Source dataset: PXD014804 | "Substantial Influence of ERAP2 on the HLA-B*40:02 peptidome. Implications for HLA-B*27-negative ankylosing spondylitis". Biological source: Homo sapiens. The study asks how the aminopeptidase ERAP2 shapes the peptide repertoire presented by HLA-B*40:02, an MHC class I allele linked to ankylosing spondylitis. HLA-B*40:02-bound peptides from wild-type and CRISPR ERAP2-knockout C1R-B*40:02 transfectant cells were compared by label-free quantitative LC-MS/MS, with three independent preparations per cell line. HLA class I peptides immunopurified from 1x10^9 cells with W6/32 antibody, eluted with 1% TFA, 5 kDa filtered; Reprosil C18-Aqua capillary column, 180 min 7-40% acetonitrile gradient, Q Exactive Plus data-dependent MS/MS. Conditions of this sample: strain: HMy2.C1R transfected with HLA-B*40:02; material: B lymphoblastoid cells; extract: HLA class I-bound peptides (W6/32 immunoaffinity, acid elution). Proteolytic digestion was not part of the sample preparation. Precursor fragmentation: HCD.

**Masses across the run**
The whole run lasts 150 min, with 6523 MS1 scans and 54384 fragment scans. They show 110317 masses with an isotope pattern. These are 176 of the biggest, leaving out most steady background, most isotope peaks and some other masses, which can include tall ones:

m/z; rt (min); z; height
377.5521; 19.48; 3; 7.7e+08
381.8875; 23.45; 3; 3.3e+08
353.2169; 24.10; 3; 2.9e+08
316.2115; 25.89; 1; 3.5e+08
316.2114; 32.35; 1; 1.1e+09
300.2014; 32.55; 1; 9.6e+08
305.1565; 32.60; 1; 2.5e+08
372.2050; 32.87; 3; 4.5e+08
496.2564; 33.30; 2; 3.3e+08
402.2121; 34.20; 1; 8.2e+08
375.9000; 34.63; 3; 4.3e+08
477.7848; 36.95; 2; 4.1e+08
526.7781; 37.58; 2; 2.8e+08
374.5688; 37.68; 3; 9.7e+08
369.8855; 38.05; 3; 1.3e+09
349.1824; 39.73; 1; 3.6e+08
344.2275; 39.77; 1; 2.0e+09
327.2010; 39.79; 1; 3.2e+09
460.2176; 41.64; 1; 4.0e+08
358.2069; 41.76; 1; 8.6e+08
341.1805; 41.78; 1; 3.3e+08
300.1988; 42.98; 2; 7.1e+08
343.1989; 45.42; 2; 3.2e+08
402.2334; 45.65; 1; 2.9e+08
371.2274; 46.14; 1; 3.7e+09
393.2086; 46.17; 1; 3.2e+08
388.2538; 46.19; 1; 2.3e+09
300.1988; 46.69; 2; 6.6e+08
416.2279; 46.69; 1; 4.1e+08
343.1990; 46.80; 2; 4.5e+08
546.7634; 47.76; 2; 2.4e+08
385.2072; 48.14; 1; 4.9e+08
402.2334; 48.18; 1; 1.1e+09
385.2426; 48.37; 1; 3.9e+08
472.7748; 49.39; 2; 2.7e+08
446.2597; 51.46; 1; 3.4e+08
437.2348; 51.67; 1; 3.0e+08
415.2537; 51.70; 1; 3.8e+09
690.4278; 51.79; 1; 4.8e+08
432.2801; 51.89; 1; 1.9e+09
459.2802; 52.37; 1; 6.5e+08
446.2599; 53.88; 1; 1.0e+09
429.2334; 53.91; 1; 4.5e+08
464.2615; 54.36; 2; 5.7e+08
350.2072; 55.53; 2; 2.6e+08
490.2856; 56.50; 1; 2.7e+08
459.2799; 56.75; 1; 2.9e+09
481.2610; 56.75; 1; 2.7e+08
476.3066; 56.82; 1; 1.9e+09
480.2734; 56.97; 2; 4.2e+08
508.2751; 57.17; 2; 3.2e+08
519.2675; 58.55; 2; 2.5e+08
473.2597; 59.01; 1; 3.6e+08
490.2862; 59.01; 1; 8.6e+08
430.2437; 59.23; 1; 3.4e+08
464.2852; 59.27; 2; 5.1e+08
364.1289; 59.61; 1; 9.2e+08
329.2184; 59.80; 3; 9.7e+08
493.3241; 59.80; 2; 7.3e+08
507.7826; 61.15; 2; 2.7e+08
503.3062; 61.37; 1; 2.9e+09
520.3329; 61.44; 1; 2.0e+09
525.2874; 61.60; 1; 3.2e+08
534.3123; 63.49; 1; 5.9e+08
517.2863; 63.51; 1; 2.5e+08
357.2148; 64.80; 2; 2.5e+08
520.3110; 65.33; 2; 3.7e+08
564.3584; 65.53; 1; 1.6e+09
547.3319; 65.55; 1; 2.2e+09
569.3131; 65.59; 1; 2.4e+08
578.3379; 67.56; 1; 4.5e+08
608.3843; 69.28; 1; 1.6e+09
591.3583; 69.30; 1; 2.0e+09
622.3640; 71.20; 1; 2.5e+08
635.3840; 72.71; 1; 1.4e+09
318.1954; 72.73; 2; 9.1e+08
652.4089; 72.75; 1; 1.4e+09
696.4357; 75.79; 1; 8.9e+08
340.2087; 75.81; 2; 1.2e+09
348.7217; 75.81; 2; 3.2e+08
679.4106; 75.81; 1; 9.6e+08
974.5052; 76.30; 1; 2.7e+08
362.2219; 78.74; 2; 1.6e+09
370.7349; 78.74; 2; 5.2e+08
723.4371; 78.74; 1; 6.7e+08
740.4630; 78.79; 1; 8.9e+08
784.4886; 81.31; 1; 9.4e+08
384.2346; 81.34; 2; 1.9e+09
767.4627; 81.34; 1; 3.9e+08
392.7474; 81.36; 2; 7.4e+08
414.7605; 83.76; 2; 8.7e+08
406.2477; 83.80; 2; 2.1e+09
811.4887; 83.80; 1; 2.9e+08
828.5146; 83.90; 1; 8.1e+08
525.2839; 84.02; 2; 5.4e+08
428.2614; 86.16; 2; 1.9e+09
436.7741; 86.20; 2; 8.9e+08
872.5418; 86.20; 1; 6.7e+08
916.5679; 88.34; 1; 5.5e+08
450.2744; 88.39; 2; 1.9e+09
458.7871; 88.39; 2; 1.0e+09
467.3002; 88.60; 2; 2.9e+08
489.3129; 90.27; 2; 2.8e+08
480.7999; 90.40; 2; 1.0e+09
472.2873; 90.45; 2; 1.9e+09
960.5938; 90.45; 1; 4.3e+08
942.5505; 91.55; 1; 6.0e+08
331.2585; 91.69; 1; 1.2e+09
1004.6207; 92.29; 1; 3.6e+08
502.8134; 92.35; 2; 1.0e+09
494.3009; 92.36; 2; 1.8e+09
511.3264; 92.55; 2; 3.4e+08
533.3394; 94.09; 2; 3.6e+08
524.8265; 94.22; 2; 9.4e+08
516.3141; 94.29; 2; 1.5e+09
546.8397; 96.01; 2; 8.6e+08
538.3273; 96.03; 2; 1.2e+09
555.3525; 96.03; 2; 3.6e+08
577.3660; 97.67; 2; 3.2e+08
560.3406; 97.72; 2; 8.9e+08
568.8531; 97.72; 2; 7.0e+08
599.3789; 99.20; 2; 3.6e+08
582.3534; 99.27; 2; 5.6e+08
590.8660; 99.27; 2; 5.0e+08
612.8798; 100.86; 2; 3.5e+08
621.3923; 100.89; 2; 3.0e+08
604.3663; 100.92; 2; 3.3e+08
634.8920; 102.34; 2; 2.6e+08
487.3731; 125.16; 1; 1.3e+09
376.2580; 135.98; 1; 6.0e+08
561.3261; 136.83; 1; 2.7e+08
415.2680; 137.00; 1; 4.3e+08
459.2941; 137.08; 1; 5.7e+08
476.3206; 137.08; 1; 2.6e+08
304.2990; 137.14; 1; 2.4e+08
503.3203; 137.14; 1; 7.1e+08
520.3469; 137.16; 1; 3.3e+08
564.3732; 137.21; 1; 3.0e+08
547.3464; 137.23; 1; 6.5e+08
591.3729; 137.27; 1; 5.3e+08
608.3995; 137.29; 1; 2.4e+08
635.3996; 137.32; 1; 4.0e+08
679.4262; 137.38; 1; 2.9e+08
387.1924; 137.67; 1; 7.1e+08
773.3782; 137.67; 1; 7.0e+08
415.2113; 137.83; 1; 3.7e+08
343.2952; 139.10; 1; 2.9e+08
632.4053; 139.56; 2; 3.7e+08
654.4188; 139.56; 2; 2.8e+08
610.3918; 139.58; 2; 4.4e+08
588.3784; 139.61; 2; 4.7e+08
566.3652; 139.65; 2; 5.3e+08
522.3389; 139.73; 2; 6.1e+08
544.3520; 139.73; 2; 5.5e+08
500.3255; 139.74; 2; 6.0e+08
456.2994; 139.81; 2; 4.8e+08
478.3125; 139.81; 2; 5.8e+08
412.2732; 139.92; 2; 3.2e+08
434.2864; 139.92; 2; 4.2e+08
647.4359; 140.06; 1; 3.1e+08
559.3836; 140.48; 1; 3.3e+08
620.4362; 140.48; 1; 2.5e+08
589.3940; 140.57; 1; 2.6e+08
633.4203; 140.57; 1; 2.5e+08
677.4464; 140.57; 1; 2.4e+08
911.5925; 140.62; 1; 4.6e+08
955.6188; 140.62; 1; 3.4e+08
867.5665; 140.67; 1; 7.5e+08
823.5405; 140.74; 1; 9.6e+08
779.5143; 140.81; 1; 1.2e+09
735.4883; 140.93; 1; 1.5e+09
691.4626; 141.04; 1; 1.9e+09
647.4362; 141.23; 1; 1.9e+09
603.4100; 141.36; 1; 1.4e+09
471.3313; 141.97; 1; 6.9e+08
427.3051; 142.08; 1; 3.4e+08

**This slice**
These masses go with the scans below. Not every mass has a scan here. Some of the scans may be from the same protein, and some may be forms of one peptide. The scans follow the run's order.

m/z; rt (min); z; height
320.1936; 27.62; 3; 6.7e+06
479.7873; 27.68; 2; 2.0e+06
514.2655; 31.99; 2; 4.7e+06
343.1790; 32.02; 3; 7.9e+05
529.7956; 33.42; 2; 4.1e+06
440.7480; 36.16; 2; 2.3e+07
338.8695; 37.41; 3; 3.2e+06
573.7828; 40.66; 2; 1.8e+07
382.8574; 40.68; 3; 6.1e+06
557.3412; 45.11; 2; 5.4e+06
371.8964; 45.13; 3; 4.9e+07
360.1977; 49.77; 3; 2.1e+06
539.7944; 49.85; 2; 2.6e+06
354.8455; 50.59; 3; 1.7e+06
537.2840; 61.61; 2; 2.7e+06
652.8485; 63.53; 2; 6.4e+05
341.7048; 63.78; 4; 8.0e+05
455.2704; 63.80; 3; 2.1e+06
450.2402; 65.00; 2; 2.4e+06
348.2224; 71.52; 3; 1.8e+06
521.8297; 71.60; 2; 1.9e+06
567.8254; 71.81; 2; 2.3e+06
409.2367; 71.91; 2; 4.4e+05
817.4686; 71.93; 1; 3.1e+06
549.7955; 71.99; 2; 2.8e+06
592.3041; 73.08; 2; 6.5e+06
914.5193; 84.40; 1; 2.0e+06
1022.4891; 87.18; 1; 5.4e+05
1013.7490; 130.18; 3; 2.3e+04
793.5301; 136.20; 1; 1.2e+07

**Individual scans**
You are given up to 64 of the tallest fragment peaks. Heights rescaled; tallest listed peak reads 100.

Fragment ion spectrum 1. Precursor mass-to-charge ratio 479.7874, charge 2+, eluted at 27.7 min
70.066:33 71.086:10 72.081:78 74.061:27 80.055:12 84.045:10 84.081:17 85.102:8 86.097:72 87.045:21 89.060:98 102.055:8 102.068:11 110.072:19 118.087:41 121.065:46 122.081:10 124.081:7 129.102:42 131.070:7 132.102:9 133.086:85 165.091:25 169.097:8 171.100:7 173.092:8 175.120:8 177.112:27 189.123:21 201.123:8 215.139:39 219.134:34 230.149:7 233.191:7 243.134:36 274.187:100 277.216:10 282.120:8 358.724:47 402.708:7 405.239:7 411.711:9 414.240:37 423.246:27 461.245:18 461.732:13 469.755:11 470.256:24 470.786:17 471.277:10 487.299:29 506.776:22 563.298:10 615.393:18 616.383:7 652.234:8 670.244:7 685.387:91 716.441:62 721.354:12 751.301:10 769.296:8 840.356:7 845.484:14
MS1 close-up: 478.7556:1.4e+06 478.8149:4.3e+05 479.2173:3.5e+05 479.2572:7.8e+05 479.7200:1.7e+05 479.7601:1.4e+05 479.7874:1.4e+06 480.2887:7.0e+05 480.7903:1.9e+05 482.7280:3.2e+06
Peak labels: 132.102 -> y_1 | 487.299 -> y_5 | 615.393 -> y_6 | 716.441 -> y_7 | 358.724 -> y_7++ | 845.484 -> y_8 | 423.246 -> y_8++ | 243.134 -> b_2 | 414.240 -> b_8++ | 405.239 -> b_8-H2O++ | 215.139 -> a_2 | 470.786 -> precursor-H2O++ | 471.277 -> precursor-NH3++ | 74.061 -> immonium T | 84.045 -> immonium E-H2O | 84.081 -> immonium K-NH3 | 86.097 -> immonium L/I | 102.055 -> immonium E
Sequence: IETKGRAAL (99%)

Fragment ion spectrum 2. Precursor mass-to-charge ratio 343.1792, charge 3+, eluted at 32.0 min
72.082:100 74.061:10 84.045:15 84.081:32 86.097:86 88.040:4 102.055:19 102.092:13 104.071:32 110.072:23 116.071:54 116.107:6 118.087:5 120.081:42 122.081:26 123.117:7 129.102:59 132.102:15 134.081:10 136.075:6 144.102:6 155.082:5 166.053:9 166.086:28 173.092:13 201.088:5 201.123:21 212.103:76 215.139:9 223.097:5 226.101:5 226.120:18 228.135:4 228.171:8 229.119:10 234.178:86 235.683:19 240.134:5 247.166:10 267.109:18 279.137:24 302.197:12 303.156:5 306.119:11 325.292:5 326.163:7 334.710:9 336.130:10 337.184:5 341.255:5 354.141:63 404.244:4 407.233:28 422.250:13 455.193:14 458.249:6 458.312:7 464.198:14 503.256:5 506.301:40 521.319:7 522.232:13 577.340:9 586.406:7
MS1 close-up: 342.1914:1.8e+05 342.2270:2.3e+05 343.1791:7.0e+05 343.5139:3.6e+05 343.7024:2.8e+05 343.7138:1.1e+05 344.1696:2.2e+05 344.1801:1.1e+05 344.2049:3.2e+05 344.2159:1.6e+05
Peak labels: 166.053 -> y_1 | 279.137 -> y_2 | 407.233 -> y_3 | 506.301 -> y_4 | 577.340 -> y_5 | 267.109 -> b_2 | 354.141 -> b_3 | 226.101 -> b_4++ | 522.232 -> b_5 | 215.139 -> y_2-CH4SO | 336.130 -> b_3-H2O | 341.255 -> VKL internal | 72.082 -> immonium V | 84.045 -> immonium E-H2O | 84.081 -> immonium K-NH3 | 86.097 -> immonium L/I | 102.055 -> immonium E | 110.072 -> immonium H
Sequence: HESPAVKLM(ox) (99%)

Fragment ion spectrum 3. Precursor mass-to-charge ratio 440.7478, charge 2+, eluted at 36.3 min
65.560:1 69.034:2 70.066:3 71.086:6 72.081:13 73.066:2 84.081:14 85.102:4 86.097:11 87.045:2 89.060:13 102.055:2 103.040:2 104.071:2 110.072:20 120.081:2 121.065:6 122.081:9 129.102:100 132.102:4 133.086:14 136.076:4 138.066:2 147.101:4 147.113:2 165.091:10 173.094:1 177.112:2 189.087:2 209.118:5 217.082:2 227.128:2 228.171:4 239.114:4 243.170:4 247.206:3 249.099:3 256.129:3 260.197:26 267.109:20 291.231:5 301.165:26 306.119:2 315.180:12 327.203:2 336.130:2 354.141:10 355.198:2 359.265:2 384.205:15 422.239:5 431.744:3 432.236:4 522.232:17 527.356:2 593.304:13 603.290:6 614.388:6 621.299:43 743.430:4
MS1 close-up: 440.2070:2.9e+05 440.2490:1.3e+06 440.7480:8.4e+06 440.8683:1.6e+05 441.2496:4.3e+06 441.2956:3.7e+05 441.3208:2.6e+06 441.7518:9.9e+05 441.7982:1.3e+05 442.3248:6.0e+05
Compared with scan 2, this peptide measures about 147.03 Da lighter. Shared peaks include scan 2's b_2, b_3 and b_5. Moved by the same mass: that scan's y_2 to 132.102 (y_1 here), y_3 to 260.197 (y_2 here), y_4 to 359.265 (y_3 here).
Peak labels: 132.102 -> y_1 | 260.197 -> y_2 | 359.265 -> y_3 | 527.356 -> y_5 | 614.388 -> y_6 | 743.430 -> y_7 | 267.109 -> b_2 | 354.141 -> b_3 | 522.232 -> b_5 | 621.299 -> b_6 | 243.170 -> y_2-NH3 | 249.099 -> b_2-H2O | 336.130 -> b_3-H2O | 603.290 -> b_6-H2O | 239.114 -> a_2 | 593.304 -> a_6 | 431.744 -> precursor-H2O++ | 432.236 -> precursor-NH3++ | 189.087 -> ES-CO internal | 217.082 -> ES internal | 228.171 -> VK internal | 256.129 -> SPA internal | 355.198 -> SPAV internal | 70.066 -> immonium P | 72.081 -> immonium V | 84.081 -> immonium K-NH3 | 86.097 -> immonium L/I | 102.055 -> immonium E | 110.072 -> immonium H
Sequence: HESPAVKL (99%)

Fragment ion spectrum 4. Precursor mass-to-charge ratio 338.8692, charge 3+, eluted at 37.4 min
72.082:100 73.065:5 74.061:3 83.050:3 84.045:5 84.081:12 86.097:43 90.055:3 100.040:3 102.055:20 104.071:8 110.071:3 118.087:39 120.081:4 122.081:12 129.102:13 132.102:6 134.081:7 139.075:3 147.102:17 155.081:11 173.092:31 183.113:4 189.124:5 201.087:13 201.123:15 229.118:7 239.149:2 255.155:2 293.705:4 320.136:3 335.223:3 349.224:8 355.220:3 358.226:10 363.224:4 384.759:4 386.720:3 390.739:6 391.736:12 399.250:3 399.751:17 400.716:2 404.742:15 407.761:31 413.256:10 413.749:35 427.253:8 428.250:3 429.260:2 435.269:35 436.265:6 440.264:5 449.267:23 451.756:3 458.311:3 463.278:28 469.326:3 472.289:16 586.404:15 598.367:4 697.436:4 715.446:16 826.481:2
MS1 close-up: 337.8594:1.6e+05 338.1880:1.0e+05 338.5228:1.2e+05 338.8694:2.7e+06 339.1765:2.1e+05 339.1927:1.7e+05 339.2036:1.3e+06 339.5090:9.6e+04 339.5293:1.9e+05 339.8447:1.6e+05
Peak labels: 118.087 -> y_1 | 189.124 -> y_2 | 458.311 -> y_4 | 586.404 -> y_5 | 293.705 -> y_5++ | 715.446 -> y_6 | 358.226 -> y_6++ | 407.761 -> y_7++ | 472.289 -> y_8++ | 201.087 -> b_2 | 826.481 -> b_7 | 413.749 -> b_7++ | 449.267 -> b_8++ | 697.436 -> y_6-H2O | 349.224 -> y_6-H2O++ | 399.250 -> y_7-NH3++ | 463.278 -> y_8-H2O++ | 404.742 -> b_7-H2O++ | 440.264 -> b_8-H2O++ | 173.092 -> a_2 | 201.123 -> EV-CO internal | 229.118 -> EV internal | 469.326 -> KRLA internal | 72.082 -> immonium V | 84.045 -> immonium E-H2O | 84.081 -> immonium K-NH3 | 86.097 -> immonium L/I | 102.055 -> immonium E
Sequence: AEVEKRLAV (99%)

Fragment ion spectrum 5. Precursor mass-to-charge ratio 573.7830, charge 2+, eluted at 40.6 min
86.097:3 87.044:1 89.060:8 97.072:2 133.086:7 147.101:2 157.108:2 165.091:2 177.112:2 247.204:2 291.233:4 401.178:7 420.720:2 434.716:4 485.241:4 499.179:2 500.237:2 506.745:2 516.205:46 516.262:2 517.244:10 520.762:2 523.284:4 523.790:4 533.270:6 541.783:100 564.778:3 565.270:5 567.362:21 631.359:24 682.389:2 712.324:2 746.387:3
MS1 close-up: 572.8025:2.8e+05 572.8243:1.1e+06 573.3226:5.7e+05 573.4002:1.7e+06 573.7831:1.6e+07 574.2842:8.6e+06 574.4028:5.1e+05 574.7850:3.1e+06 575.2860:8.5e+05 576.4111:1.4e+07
Peak labels: 631.359 -> y_5 | 746.387 -> y_6 | 401.178 -> b_3 | 516.205 -> b_4 | 712.324 -> b_6 | 434.716 -> b_7++ | 567.362 -> y_5-CH4SO | 682.389 -> y_6-CH4SO | 499.179 -> b_4-NH3 | 541.783 -> precursor-CH4SO++ | 564.778 -> precursor-H2O++ | 565.270 -> precursor-NH3++ | 86.097 -> immonium L/I
Sequence: REDDPVRM(ox)L (99%)

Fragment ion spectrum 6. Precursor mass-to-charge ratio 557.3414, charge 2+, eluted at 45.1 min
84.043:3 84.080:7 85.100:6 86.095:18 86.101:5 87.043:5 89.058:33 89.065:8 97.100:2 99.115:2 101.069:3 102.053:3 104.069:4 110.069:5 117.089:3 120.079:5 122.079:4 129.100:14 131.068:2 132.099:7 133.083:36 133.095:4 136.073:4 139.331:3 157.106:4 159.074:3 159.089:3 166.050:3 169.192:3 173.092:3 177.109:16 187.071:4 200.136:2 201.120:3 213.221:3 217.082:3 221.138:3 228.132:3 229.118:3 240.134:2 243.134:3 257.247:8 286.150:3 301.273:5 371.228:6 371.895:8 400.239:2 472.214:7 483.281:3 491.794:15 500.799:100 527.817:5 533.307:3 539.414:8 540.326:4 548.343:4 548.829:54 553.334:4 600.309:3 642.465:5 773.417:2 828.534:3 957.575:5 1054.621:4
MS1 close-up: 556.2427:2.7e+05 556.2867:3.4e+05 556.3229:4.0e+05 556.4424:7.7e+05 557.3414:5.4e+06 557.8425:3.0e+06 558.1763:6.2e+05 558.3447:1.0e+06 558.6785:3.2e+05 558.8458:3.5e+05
Peak labels: 132.099 -> y_1 | 642.465 -> y_5 | 828.534 -> y_7 | 957.575 -> y_8 | 286.150 -> b_2 | 472.214 -> b_4 | 600.309 -> b_5 | 491.794 -> b_8++ | 483.281 -> b_8-NH3++ | 548.829 -> precursor-NH3++ | 371.228 -> EKL internal | 84.043 -> immonium E-H2O | 84.080 -> immonium K-NH3 | 86.095 -> immonium L/I | 102.053 -> immonium E
Sequence: REGEKLIRL (99%)

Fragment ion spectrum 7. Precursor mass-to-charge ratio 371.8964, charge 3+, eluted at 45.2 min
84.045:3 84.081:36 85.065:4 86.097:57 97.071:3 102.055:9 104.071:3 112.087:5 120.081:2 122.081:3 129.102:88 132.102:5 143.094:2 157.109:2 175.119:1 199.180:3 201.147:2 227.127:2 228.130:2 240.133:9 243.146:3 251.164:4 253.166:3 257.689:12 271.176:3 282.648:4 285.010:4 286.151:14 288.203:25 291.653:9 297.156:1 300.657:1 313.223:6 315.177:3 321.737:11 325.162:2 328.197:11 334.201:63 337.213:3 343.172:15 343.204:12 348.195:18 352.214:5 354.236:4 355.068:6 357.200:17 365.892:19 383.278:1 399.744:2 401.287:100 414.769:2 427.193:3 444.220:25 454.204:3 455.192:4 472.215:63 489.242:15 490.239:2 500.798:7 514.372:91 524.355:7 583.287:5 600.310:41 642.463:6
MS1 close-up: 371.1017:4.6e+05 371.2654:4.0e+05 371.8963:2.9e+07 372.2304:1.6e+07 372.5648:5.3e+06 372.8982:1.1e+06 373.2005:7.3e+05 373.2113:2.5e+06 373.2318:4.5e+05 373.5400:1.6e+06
Same neutral mass as scan 6, at another charge and at about the same time. Recurring here: that scan's b_2, b_4, b_5, y_1 and y_5.
Peak labels: 132.102 -> y_1 | 288.203 -> y_2 | 401.287 -> y_3 | 201.147 -> y_3++ | 514.372 -> y_4 | 257.689 -> y_4++ | 642.463 -> y_5 | 321.737 -> y_5++ | 414.769 -> y_7++ | 286.151 -> b_2 | 343.172 -> b_3 | 472.215 -> b_4 | 600.310 -> b_5 | 300.657 -> b_5++ | 357.200 -> b_6++ | 271.176 -> y_2-NH3 | 383.278 -> y_3-H2O | 313.223 -> y_5-NH3++ | 325.162 -> b_3-H2O | 454.204 -> b_4-H2O | 455.192 -> b_4-NH3 | 583.287 -> b_5-NH3 | 291.653 -> b_5-H2O++ | 348.195 -> b_6-H2O++ | 315.177 -> a_3 | 444.220 -> a_4 | 365.892 -> precursor-H2O+++ | 84.045 -> immonium E-H2O | 84.081 -> immonium K-NH3 | 86.097 -> immonium L/I | 102.055 -> immonium E | 112.087 -> immonium R-NH3
Sequence: REGEKLIRL (99%)

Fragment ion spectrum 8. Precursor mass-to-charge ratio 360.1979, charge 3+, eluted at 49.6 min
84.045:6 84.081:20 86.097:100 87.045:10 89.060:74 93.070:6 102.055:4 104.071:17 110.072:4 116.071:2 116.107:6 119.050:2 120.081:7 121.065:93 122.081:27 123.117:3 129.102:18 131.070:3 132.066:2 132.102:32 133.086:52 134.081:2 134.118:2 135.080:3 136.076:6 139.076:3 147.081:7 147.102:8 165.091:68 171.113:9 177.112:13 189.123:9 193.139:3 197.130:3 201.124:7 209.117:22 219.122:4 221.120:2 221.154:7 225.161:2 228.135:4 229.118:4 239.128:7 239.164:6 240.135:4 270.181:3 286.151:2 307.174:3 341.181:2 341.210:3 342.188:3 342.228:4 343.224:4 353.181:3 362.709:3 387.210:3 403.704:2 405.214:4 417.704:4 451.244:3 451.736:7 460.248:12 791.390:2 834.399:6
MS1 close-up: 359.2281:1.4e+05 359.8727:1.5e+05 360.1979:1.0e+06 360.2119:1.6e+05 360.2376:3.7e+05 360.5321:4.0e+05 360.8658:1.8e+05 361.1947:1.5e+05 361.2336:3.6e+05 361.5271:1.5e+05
Peak labels: 132.102 -> y_1 | 405.214 -> b_3 | 353.181 -> b_6++ | 834.399 -> b_7 | 417.704 -> b_7++ | 240.135 -> b_2-H2O | 121.065 -> b_2-NH3++ | 84.045 -> immonium E-H2O | 84.081 -> immonium K-NH3 | 86.097 -> immonium L/I | 102.055 -> immonium E | 120.081 -> immonium F
Sequence: KEFKGDEIL (99%)

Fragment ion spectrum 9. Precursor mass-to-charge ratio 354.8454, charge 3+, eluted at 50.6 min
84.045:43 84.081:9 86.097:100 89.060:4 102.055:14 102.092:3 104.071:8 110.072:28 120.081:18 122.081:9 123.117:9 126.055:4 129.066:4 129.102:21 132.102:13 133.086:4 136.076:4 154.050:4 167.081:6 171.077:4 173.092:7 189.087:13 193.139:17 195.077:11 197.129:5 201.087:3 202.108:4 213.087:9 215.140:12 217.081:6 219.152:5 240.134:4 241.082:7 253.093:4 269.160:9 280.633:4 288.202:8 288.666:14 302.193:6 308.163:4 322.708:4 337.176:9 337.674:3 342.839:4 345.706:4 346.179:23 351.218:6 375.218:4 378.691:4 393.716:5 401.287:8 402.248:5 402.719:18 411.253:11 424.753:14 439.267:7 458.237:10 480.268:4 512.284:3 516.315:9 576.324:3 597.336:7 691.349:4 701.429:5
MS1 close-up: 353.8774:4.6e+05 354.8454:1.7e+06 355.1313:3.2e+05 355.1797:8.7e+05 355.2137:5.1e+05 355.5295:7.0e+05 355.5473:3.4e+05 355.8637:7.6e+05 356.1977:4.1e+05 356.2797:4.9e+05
Peak labels: 132.102 -> y_1 | 269.160 -> y_2 | 439.267 -> y_4 | 576.324 -> y_5 | 288.666 -> y_5++ | 691.349 -> y_6 | 346.179 -> y_6++ | 402.719 -> y_7++ | 337.176 -> y_6-H2O++ | 393.716 -> y_7-H2O++ | 458.237 -> y_8-H2O++ | 241.082 -> b_2-H2O | 102.055 -> a_1 | 253.093 -> DH internal | 84.045 -> immonium E-H2O | 86.097 -> immonium L/I | 110.072 -> immonium H
Sequence: EEIDHAVHL (99%)

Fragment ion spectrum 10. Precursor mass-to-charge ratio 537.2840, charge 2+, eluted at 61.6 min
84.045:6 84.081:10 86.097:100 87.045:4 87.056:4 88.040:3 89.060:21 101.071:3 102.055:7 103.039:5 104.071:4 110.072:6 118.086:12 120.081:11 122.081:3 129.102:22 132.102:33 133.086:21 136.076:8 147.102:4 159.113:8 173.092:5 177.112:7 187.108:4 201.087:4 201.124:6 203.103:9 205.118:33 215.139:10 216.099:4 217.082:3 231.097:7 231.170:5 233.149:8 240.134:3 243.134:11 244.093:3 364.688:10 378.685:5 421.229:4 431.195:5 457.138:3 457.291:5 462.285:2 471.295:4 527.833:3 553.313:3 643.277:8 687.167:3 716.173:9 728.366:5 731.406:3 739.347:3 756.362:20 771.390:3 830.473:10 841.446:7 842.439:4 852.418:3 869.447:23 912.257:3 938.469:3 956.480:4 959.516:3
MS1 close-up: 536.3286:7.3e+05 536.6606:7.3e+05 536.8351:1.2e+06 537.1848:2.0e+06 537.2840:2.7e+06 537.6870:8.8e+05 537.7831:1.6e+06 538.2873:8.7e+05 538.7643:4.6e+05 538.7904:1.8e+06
Peak labels: 118.086 -> y_1 | 205.118 -> y_2 | 830.473 -> y_7 | 959.516 -> y_8 | 244.093 -> b_2 | 643.277 -> b_5 | 756.362 -> b_6 | 378.685 -> b_6++ | 869.447 -> b_7 | 956.480 -> b_8 | 187.108 -> y_2-H2O | 852.418 -> b_7-NH3 | 938.469 -> b_8-H2O | 87.056 -> a_1 | 216.099 -> a_2 | 728.366 -> a_6 | 201.124 -> LS internal | 84.045 -> immonium E-H2O | 86.097 -> immonium L/I | 102.055 -> immonium E
Sequence: NEERNLLSV (99%)

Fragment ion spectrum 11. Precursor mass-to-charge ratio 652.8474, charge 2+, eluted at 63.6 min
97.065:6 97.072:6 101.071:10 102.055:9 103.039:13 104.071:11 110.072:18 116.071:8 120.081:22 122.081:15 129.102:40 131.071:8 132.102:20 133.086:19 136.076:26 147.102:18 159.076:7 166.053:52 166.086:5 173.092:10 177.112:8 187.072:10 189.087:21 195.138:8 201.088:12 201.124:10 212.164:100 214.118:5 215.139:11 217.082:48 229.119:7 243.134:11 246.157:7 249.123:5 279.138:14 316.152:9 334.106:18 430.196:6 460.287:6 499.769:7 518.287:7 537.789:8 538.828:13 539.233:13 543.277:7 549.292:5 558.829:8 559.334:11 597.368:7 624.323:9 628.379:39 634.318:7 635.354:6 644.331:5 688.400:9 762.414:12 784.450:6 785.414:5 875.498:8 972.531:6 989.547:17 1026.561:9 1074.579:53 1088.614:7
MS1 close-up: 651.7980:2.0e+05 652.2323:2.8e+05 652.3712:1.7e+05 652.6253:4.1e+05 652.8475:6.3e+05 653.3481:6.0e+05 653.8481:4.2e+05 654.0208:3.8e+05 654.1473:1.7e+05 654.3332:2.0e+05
Peak labels: 166.053 -> y_1 | 279.138 -> y_2 | 634.318 -> y_5 | 762.414 -> y_6 | 875.498 -> y_7 | 989.547 -> y_8 | 1088.614 -> y_9 | 217.082 -> b_2 | 316.152 -> b_3 | 430.196 -> b_4 | 543.277 -> b_5 | 784.450 -> b_7 | 1026.561 -> b_9 | 215.139 -> y_2-CH4SO | 972.531 -> y_8-NH3 | 189.087 -> a_2 | 644.331 -> precursor-NH3++ | 101.071 -> immonium Q | 102.055 -> immonium E
Sequence: SEVNLKLQNIM(ox) (99%)

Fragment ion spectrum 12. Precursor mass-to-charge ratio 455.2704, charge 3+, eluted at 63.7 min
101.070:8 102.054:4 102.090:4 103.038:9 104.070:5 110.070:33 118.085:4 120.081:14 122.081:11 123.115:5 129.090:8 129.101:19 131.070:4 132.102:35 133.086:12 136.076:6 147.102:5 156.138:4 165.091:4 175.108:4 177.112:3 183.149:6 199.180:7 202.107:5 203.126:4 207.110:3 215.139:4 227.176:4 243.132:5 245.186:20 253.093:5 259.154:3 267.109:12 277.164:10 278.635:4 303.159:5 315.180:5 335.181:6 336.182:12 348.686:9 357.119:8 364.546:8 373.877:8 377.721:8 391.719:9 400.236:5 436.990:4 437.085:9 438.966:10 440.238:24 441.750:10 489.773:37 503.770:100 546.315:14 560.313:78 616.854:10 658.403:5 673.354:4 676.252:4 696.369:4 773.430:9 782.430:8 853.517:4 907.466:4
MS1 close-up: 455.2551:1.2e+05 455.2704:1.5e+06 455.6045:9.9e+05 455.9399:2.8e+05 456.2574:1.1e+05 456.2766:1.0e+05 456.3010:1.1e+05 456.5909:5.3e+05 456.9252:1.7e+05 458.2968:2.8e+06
Peak labels: 132.102 -> y_1 | 245.186 -> y_2 | 267.109 -> b_2 | 673.354 -> b_5 | 907.466 -> b_7 | 503.770 -> b_8++ | 560.313 -> b_9++ | 616.854 -> b_10++ | 227.176 -> y_2-H2O | 102.054 -> immonium E | 110.070 -> immonium H
Sequence: HEHRLPHVLLL (99%)

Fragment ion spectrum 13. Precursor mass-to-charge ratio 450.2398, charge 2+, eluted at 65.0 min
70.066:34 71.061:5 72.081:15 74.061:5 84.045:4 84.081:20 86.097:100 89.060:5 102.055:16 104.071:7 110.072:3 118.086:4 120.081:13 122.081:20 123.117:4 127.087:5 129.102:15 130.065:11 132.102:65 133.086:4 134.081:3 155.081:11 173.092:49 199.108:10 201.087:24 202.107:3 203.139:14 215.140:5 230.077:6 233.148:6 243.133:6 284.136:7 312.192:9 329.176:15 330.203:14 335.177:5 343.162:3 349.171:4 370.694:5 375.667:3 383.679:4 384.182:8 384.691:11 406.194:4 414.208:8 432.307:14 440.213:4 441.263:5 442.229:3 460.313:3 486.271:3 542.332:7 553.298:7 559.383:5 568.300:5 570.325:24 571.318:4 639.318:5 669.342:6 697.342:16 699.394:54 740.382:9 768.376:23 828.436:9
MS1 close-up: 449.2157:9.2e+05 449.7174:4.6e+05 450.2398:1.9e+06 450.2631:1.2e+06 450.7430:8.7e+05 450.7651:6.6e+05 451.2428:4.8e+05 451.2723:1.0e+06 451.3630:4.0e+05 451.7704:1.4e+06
Peak labels: 132.102 -> y_1 | 203.139 -> y_2 | 486.271 -> y_4 | 699.394 -> y_6 | 828.436 -> y_7 | 201.087 -> b_2 | 414.208 -> b_4 | 697.342 -> b_6 | 349.171 -> b_6++ | 768.376 -> b_7 | 384.691 -> b_7++ | 173.092 -> a_2 | 669.342 -> a_6 | 740.382 -> a_7 | 70.066 -> immonium P | 84.045 -> immonium E-H2O | 86.097 -> immonium L/I | 102.055 -> immonium E
Sequence: AEGRPWAL (95%)

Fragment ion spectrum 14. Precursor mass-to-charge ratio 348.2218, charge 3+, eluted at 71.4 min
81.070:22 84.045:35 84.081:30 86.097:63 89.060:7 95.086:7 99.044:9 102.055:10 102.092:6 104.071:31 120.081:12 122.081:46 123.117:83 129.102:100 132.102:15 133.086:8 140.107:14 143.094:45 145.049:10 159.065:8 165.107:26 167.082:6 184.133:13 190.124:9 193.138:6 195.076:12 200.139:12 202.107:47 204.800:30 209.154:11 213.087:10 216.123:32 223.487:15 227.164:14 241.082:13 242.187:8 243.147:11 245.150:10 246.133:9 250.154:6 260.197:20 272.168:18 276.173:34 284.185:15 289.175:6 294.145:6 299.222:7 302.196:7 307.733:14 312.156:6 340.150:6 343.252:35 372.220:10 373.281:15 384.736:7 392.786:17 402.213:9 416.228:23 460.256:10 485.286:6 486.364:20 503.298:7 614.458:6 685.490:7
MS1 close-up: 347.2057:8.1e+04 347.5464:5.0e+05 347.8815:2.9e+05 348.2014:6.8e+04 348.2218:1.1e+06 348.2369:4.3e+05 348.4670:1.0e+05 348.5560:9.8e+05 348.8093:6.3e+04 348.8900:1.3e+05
Peak labels: 132.102 -> y_1 | 260.197 -> y_2 | 373.281 -> y_3 | 486.364 -> y_4 | 614.458 -> y_5 | 307.733 -> y_5++ | 685.490 -> y_6 | 343.252 -> y_6++ | 392.786 -> y_7++ | 242.187 -> y_2-H2O | 299.222 -> y_5-NH3++ | 241.082 -> b_2-H2O | 340.150 -> b_3-H2O | 102.055 -> a_1 | 84.045 -> immonium E-H2O | 84.081 -> immonium K-NH3 | 86.097 -> immonium L/I
Sequence: EEVAKLLKL (99%)

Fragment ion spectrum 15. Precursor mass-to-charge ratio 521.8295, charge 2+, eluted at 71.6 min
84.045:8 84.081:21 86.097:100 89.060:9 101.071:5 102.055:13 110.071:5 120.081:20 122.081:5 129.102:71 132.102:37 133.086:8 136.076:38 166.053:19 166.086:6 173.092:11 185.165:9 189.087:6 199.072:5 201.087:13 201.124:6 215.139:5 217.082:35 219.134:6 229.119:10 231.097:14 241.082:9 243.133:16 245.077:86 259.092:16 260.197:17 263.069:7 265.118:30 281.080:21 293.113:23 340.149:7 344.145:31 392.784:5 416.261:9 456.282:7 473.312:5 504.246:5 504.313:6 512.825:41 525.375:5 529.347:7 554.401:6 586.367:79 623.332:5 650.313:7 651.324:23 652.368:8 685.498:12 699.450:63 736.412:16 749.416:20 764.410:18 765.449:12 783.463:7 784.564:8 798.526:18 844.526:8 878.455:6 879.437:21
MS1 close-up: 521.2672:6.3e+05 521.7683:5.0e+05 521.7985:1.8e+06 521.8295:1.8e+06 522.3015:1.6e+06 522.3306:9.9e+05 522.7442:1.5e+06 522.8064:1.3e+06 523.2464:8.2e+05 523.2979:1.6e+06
Same neutral mass as scan 14, at another charge and at about the same time. The peaks in common include that scan's y_1, y_2, y_6 and y_7++.
Peak labels: 132.102 -> y_1 | 260.197 -> y_2 | 685.498 -> y_6 | 784.564 -> y_7 | 392.784 -> y_7++ | 259.092 -> b_2 | 783.463 -> b_7 | 456.282 -> b_8++ | 241.082 -> b_2-H2O | 340.149 -> b_3-H2O | 652.368 -> b_6-H2O | 765.449 -> b_7-H2O | 102.055 -> a_1 | 231.097 -> a_2 | 512.825 -> precursor-H2O++ | 84.045 -> immonium E-H2O | 84.081 -> immonium K-NH3 | 86.097 -> immonium L/I
Sequence: EEVAKLLKL (98%)

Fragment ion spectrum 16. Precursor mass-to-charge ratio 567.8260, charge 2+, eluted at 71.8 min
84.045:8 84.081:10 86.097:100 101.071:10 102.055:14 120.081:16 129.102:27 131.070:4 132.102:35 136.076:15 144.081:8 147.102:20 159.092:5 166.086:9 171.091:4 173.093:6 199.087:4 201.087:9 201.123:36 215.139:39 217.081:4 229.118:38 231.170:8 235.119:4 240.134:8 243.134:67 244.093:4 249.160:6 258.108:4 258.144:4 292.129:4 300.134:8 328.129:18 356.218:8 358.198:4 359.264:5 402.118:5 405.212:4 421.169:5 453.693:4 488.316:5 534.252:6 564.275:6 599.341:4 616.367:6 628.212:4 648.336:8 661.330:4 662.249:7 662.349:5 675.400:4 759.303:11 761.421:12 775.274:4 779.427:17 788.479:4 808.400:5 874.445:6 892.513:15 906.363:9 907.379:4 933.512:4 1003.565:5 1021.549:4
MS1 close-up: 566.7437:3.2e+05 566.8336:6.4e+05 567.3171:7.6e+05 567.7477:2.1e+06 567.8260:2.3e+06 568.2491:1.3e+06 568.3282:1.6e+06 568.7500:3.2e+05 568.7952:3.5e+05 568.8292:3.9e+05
Peak labels: 132.102 -> y_1 | 231.170 -> y_2 | 359.264 -> y_3 | 616.367 -> y_5 | 779.427 -> y_6 | 892.513 -> y_7 | 1021.549 -> y_8 | 243.134 -> b_2 | 356.218 -> b_3 | 599.341 -> y_5-NH3 | 761.421 -> y_6-H2O | 215.139 -> a_2 | 240.134 -> EK-H2O internal | 258.108 -> QE internal | 258.144 -> EK internal | 292.129 -> YQ internal | 405.212 -> IYQ internal | 421.169 -> YQE internal | 534.252 -> EIYQ internal | 84.045 -> immonium E-H2O | 84.081 -> immonium K-NH3 | 86.097 -> immonium L/I | 101.071 -> immonium Q | 102.055 -> immonium E | 136.076 -> immonium Y
Sequence: LEIYQEKVL (99%)

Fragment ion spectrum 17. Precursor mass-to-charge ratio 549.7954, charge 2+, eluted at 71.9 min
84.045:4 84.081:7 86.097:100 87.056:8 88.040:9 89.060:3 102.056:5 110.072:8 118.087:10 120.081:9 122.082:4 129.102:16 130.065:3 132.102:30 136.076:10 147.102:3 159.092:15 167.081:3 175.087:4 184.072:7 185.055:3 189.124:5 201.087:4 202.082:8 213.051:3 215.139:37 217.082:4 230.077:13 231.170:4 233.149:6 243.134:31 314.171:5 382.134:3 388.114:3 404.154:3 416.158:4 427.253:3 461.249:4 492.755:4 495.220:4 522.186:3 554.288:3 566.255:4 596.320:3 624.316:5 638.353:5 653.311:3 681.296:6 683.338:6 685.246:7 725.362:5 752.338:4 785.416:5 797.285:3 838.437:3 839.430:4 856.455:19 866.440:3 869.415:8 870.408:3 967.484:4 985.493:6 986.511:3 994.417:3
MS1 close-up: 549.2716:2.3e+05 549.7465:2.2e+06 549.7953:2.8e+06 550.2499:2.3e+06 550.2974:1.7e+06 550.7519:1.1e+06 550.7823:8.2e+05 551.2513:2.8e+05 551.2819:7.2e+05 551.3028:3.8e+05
Peak labels: 132.102 -> y_1 | 233.149 -> y_2 | 638.353 -> y_5 | 785.416 -> y_6 | 856.455 -> y_7 | 985.493 -> y_8 | 243.134 -> b_2 | 314.171 -> b_3 | 866.440 -> b_7 | 967.484 -> b_8 | 838.437 -> y_7-H2O | 839.430 -> y_7-NH3 | 215.139 -> a_2 | 201.087 -> EA internal | 461.249 -> AFKN internal | 84.045 -> immonium E-H2O | 84.081 -> immonium K-NH3 | 86.097 -> immonium L/I | 87.056 -> immonium N | 102.056 -> immonium E | 120.081 -> immonium F | 136.076 -> immonium Y
Sequence: IEAFKNYTL (99%)
Probably mixed in: NDWEDHLAV/2 at m/z 549.75, with 118.087 -> y_1 | 189.124 -> y_2 | 230.077 -> b_2 | 416.158 -> b_3 | 683.338 -> y_6 | 797.285 -> b_6 | 869.415 -> y_7

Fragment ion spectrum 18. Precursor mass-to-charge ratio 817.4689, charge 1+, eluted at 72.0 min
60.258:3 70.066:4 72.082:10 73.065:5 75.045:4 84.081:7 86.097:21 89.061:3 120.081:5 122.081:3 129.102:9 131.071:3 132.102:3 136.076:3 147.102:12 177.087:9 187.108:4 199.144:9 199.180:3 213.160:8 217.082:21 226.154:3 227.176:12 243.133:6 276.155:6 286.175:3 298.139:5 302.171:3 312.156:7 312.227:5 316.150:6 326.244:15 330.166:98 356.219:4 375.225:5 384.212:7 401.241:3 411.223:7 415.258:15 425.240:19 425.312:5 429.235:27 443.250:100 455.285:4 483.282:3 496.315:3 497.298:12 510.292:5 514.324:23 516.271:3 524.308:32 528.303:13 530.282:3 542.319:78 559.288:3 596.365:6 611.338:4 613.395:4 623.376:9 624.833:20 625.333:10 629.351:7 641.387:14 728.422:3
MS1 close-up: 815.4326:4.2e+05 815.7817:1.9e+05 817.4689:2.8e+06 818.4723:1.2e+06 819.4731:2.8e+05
Peak labels: 177.087 -> y_2 | 276.155 -> y_3 | 375.225 -> y_4 | 217.082 -> b_2 | 330.166 -> b_3 | 443.250 -> b_4 | 542.319 -> b_5 | 641.387 -> b_6 | 728.422 -> b_7 | 425.240 -> b_4-H2O | 524.308 -> b_5-H2O | 623.376 -> b_6-H2O | 302.171 -> a_3 | 415.258 -> a_4 | 514.324 -> a_5 | 613.395 -> a_6 | 187.108 -> VS internal | 199.144 -> VV internal | 199.180 -> LL-CO internal | 213.160 -> LV internal | 227.176 -> LL internal | 243.133 -> EL internal | 286.175 -> VVS internal | 312.227 -> LVV internal | 326.244 -> LLV internal | 356.219 -> ELL internal | 425.312 -> LLVV internal | 455.285 -> ELLV internal | 72.082 -> immonium V | 86.097 -> immonium L/I
Sequence: SELLVVSA (99%)

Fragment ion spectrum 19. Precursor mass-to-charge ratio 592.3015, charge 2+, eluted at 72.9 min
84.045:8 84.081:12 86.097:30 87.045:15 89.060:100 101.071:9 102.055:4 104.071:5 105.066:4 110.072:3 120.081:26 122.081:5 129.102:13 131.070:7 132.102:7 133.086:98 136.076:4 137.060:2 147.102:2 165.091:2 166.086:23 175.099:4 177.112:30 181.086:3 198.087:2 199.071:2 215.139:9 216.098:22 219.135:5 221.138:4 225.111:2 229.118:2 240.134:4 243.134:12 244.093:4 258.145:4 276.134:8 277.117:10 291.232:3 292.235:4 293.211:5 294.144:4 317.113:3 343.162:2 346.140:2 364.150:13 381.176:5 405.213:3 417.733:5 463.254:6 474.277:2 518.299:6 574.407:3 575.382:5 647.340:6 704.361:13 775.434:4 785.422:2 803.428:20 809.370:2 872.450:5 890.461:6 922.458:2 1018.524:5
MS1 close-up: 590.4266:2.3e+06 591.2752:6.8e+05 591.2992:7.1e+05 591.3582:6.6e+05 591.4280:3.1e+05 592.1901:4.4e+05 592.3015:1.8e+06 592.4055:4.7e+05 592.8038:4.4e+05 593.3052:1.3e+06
Peak labels: 166.086 -> y_1 | 294.144 -> y_2 | 381.176 -> y_3 | 258.145 -> b_2 | 405.213 -> b_3 | 518.299 -> b_4 | 647.340 -> b_5 | 704.361 -> b_6 | 803.428 -> b_7 | 890.461 -> b_8 | 1018.524 -> b_9 | 276.134 -> y_2-H2O | 277.117 -> y_2-NH3 | 364.150 -> y_3-NH3 | 240.134 -> b_2-H2O | 785.422 -> b_7-H2O | 872.450 -> b_8-H2O | 775.434 -> a_7 | 84.045 -> immonium E-H2O | 84.081 -> immonium K-NH3 | 86.097 -> immonium L/I | 101.071 -> immonium Q | 102.055 -> immonium E | 120.081 -> immonium F
Sequence: KEFIEGVSQF (99%)

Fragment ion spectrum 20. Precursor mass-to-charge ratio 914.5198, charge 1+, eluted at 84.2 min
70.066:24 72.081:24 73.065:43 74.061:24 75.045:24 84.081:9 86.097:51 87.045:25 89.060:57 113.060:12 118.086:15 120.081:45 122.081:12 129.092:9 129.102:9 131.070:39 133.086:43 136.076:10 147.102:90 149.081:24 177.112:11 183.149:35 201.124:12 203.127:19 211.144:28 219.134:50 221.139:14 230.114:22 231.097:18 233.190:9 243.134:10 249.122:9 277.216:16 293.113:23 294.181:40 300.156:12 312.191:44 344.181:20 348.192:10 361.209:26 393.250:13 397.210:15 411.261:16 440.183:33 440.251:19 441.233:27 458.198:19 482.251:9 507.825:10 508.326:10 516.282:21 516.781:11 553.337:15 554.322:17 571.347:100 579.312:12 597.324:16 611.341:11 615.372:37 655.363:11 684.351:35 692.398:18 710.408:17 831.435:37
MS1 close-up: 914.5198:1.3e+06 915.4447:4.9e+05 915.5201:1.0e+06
Peak labels: 361.209 -> y_3 | 571.347 -> y_5 | 231.097 -> b_2 | 344.181 -> b_3 | 441.233 -> b_4 | 554.322 -> b_5 | 655.363 -> b_6 | 553.337 -> y_5-H2O | 74.061 -> a_1 | 294.181 -> PIT-H2O internal | 312.191 -> PIT internal | 440.251 -> PITQ internal | 70.066 -> immonium P | 86.097 -> immonium L/I
Sequence: TELPITQL (99%)

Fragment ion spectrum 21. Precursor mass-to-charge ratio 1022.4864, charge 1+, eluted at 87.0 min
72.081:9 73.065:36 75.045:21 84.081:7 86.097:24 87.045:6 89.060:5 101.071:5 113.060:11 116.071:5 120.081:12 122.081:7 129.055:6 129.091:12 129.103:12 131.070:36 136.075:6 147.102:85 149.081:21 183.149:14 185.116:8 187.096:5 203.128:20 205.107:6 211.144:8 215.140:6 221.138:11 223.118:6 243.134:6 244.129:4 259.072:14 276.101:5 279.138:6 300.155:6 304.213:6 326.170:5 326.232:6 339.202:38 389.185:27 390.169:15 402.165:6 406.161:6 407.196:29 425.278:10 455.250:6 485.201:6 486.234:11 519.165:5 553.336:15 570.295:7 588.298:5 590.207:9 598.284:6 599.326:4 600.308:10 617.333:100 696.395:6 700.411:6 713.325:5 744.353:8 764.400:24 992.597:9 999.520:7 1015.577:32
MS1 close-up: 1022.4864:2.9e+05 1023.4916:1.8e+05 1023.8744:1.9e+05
Peak labels: 279.138 -> y_2 | 407.196 -> y_3 | 617.333 -> y_5 | 764.400 -> y_6 | 406.161 -> b_3 | 744.353 -> b_6 | 215.140 -> y_2-CH4SO | 389.185 -> y_3-H2O | 553.336 -> y_5-CH4SO | 600.308 -> y_5-NH3 | 485.201 -> b_4-H2O | 598.284 -> b_5-H2O | 339.202 -> PIQ internal | 86.097 -> immonium L/I | 101.071 -> immonium Q | 120.081 -> immonium F
Sequence: EEFPIQM(ox)L (99%)

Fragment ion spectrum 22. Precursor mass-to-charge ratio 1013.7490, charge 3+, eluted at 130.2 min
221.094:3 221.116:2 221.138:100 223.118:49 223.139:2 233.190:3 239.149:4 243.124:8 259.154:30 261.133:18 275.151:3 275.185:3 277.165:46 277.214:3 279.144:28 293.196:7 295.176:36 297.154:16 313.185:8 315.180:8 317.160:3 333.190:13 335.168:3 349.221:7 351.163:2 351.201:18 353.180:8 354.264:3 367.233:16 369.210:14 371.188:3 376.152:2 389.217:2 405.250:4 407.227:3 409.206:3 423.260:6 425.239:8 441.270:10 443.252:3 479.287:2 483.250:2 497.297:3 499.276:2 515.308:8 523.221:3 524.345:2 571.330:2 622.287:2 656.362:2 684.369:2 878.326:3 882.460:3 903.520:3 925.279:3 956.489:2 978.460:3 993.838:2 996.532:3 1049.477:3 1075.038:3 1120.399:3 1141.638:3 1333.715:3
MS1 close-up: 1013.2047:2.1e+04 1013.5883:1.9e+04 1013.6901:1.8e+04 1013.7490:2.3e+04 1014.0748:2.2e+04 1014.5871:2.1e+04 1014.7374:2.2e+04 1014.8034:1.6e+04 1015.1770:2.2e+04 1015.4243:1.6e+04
Peak labels: nothing assigned
Sequence: no peptide assigned

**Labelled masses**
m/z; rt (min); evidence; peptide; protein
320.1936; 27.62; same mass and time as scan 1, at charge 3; IETKGRAAL; NOP14
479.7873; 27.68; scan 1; IETKGRAAL; NOP14
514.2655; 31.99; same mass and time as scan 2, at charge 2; HESPAVKLM(ox); CDC7
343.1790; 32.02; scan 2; HESPAVKLM(ox); CDC7
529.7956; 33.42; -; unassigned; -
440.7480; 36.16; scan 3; HESPAVKL; CDC7
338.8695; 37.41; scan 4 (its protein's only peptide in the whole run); AEVEKRLAV; ARL4D (rests on one peptide)
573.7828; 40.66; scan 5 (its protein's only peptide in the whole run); REDDPVRM(ox)L; IBTK (rests on one peptide)
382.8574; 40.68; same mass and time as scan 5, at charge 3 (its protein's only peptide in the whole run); REDDPVRM(ox)L; IBTK (rests on one peptide)
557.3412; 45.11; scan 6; REGEKLIRL; MX1
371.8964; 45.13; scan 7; REGEKLIRL; MX1
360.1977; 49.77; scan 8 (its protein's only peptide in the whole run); KEFKGDEIL; PPIL2 (rests on one peptide)
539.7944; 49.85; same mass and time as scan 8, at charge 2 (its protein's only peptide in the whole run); KEFKGDEIL; PPIL2 (rests on one peptide)
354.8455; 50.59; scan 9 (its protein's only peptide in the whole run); EEIDHAVHL; METAP1 (rests on one peptide)
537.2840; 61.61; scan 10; NEERNLLSV; YWHAQ (or a close relative)
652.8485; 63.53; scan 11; SEVNLKLQNIM(ox); HELLS
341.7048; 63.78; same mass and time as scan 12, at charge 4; HEHRLPHVLLL; NUDT21
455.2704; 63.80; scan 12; HEHRLPHVLLL; NUDT21
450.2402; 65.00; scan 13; AEGRPWAL; KIF22
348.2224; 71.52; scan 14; EEVAKLLKL; HARS1
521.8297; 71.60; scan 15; EEVAKLLKL; HARS1
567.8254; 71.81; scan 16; LEIYQEKVL; KIF22
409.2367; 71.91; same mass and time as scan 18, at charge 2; SELLVVSA; NOP14
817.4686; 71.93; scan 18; SELLVVSA; NOP14
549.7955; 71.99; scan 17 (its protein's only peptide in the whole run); IEAFKNYTL; DLAT (rests on one peptide)
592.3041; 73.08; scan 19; KEFIEGVSQF; PPP3R1
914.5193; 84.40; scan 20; TELPITQL; FOXRED2
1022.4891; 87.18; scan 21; EEFPIQM(ox)L; FOXRED2
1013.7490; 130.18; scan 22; unassigned; -
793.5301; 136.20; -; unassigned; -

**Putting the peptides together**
- Scans 1 and 18: 2 peptides of Nucleolar protein 14 (NOP14, P78316). These scans cover residues 532-540 and 645-652 of its 857 residues.
- Scans 2 and 3: 2 peptides of Cell division cycle 7-related protein kinase (CDC7, O00311). These scans cover residues 300-308 of its 574 residues.
- Scans 13 and 16: 2 peptides of Kinesin-like protein KIF22 (KIF22, Q14807). These scans cover residues 163-170 and 177-185 of its 665 residues.
- Scans 20 and 21: 2 peptides of FAD-dependent oxidoreductase domain-containing protein 2 (FOXRED2, Q8IWF2). These scans cover residues 425-432 and 470-477 of its 684 residues.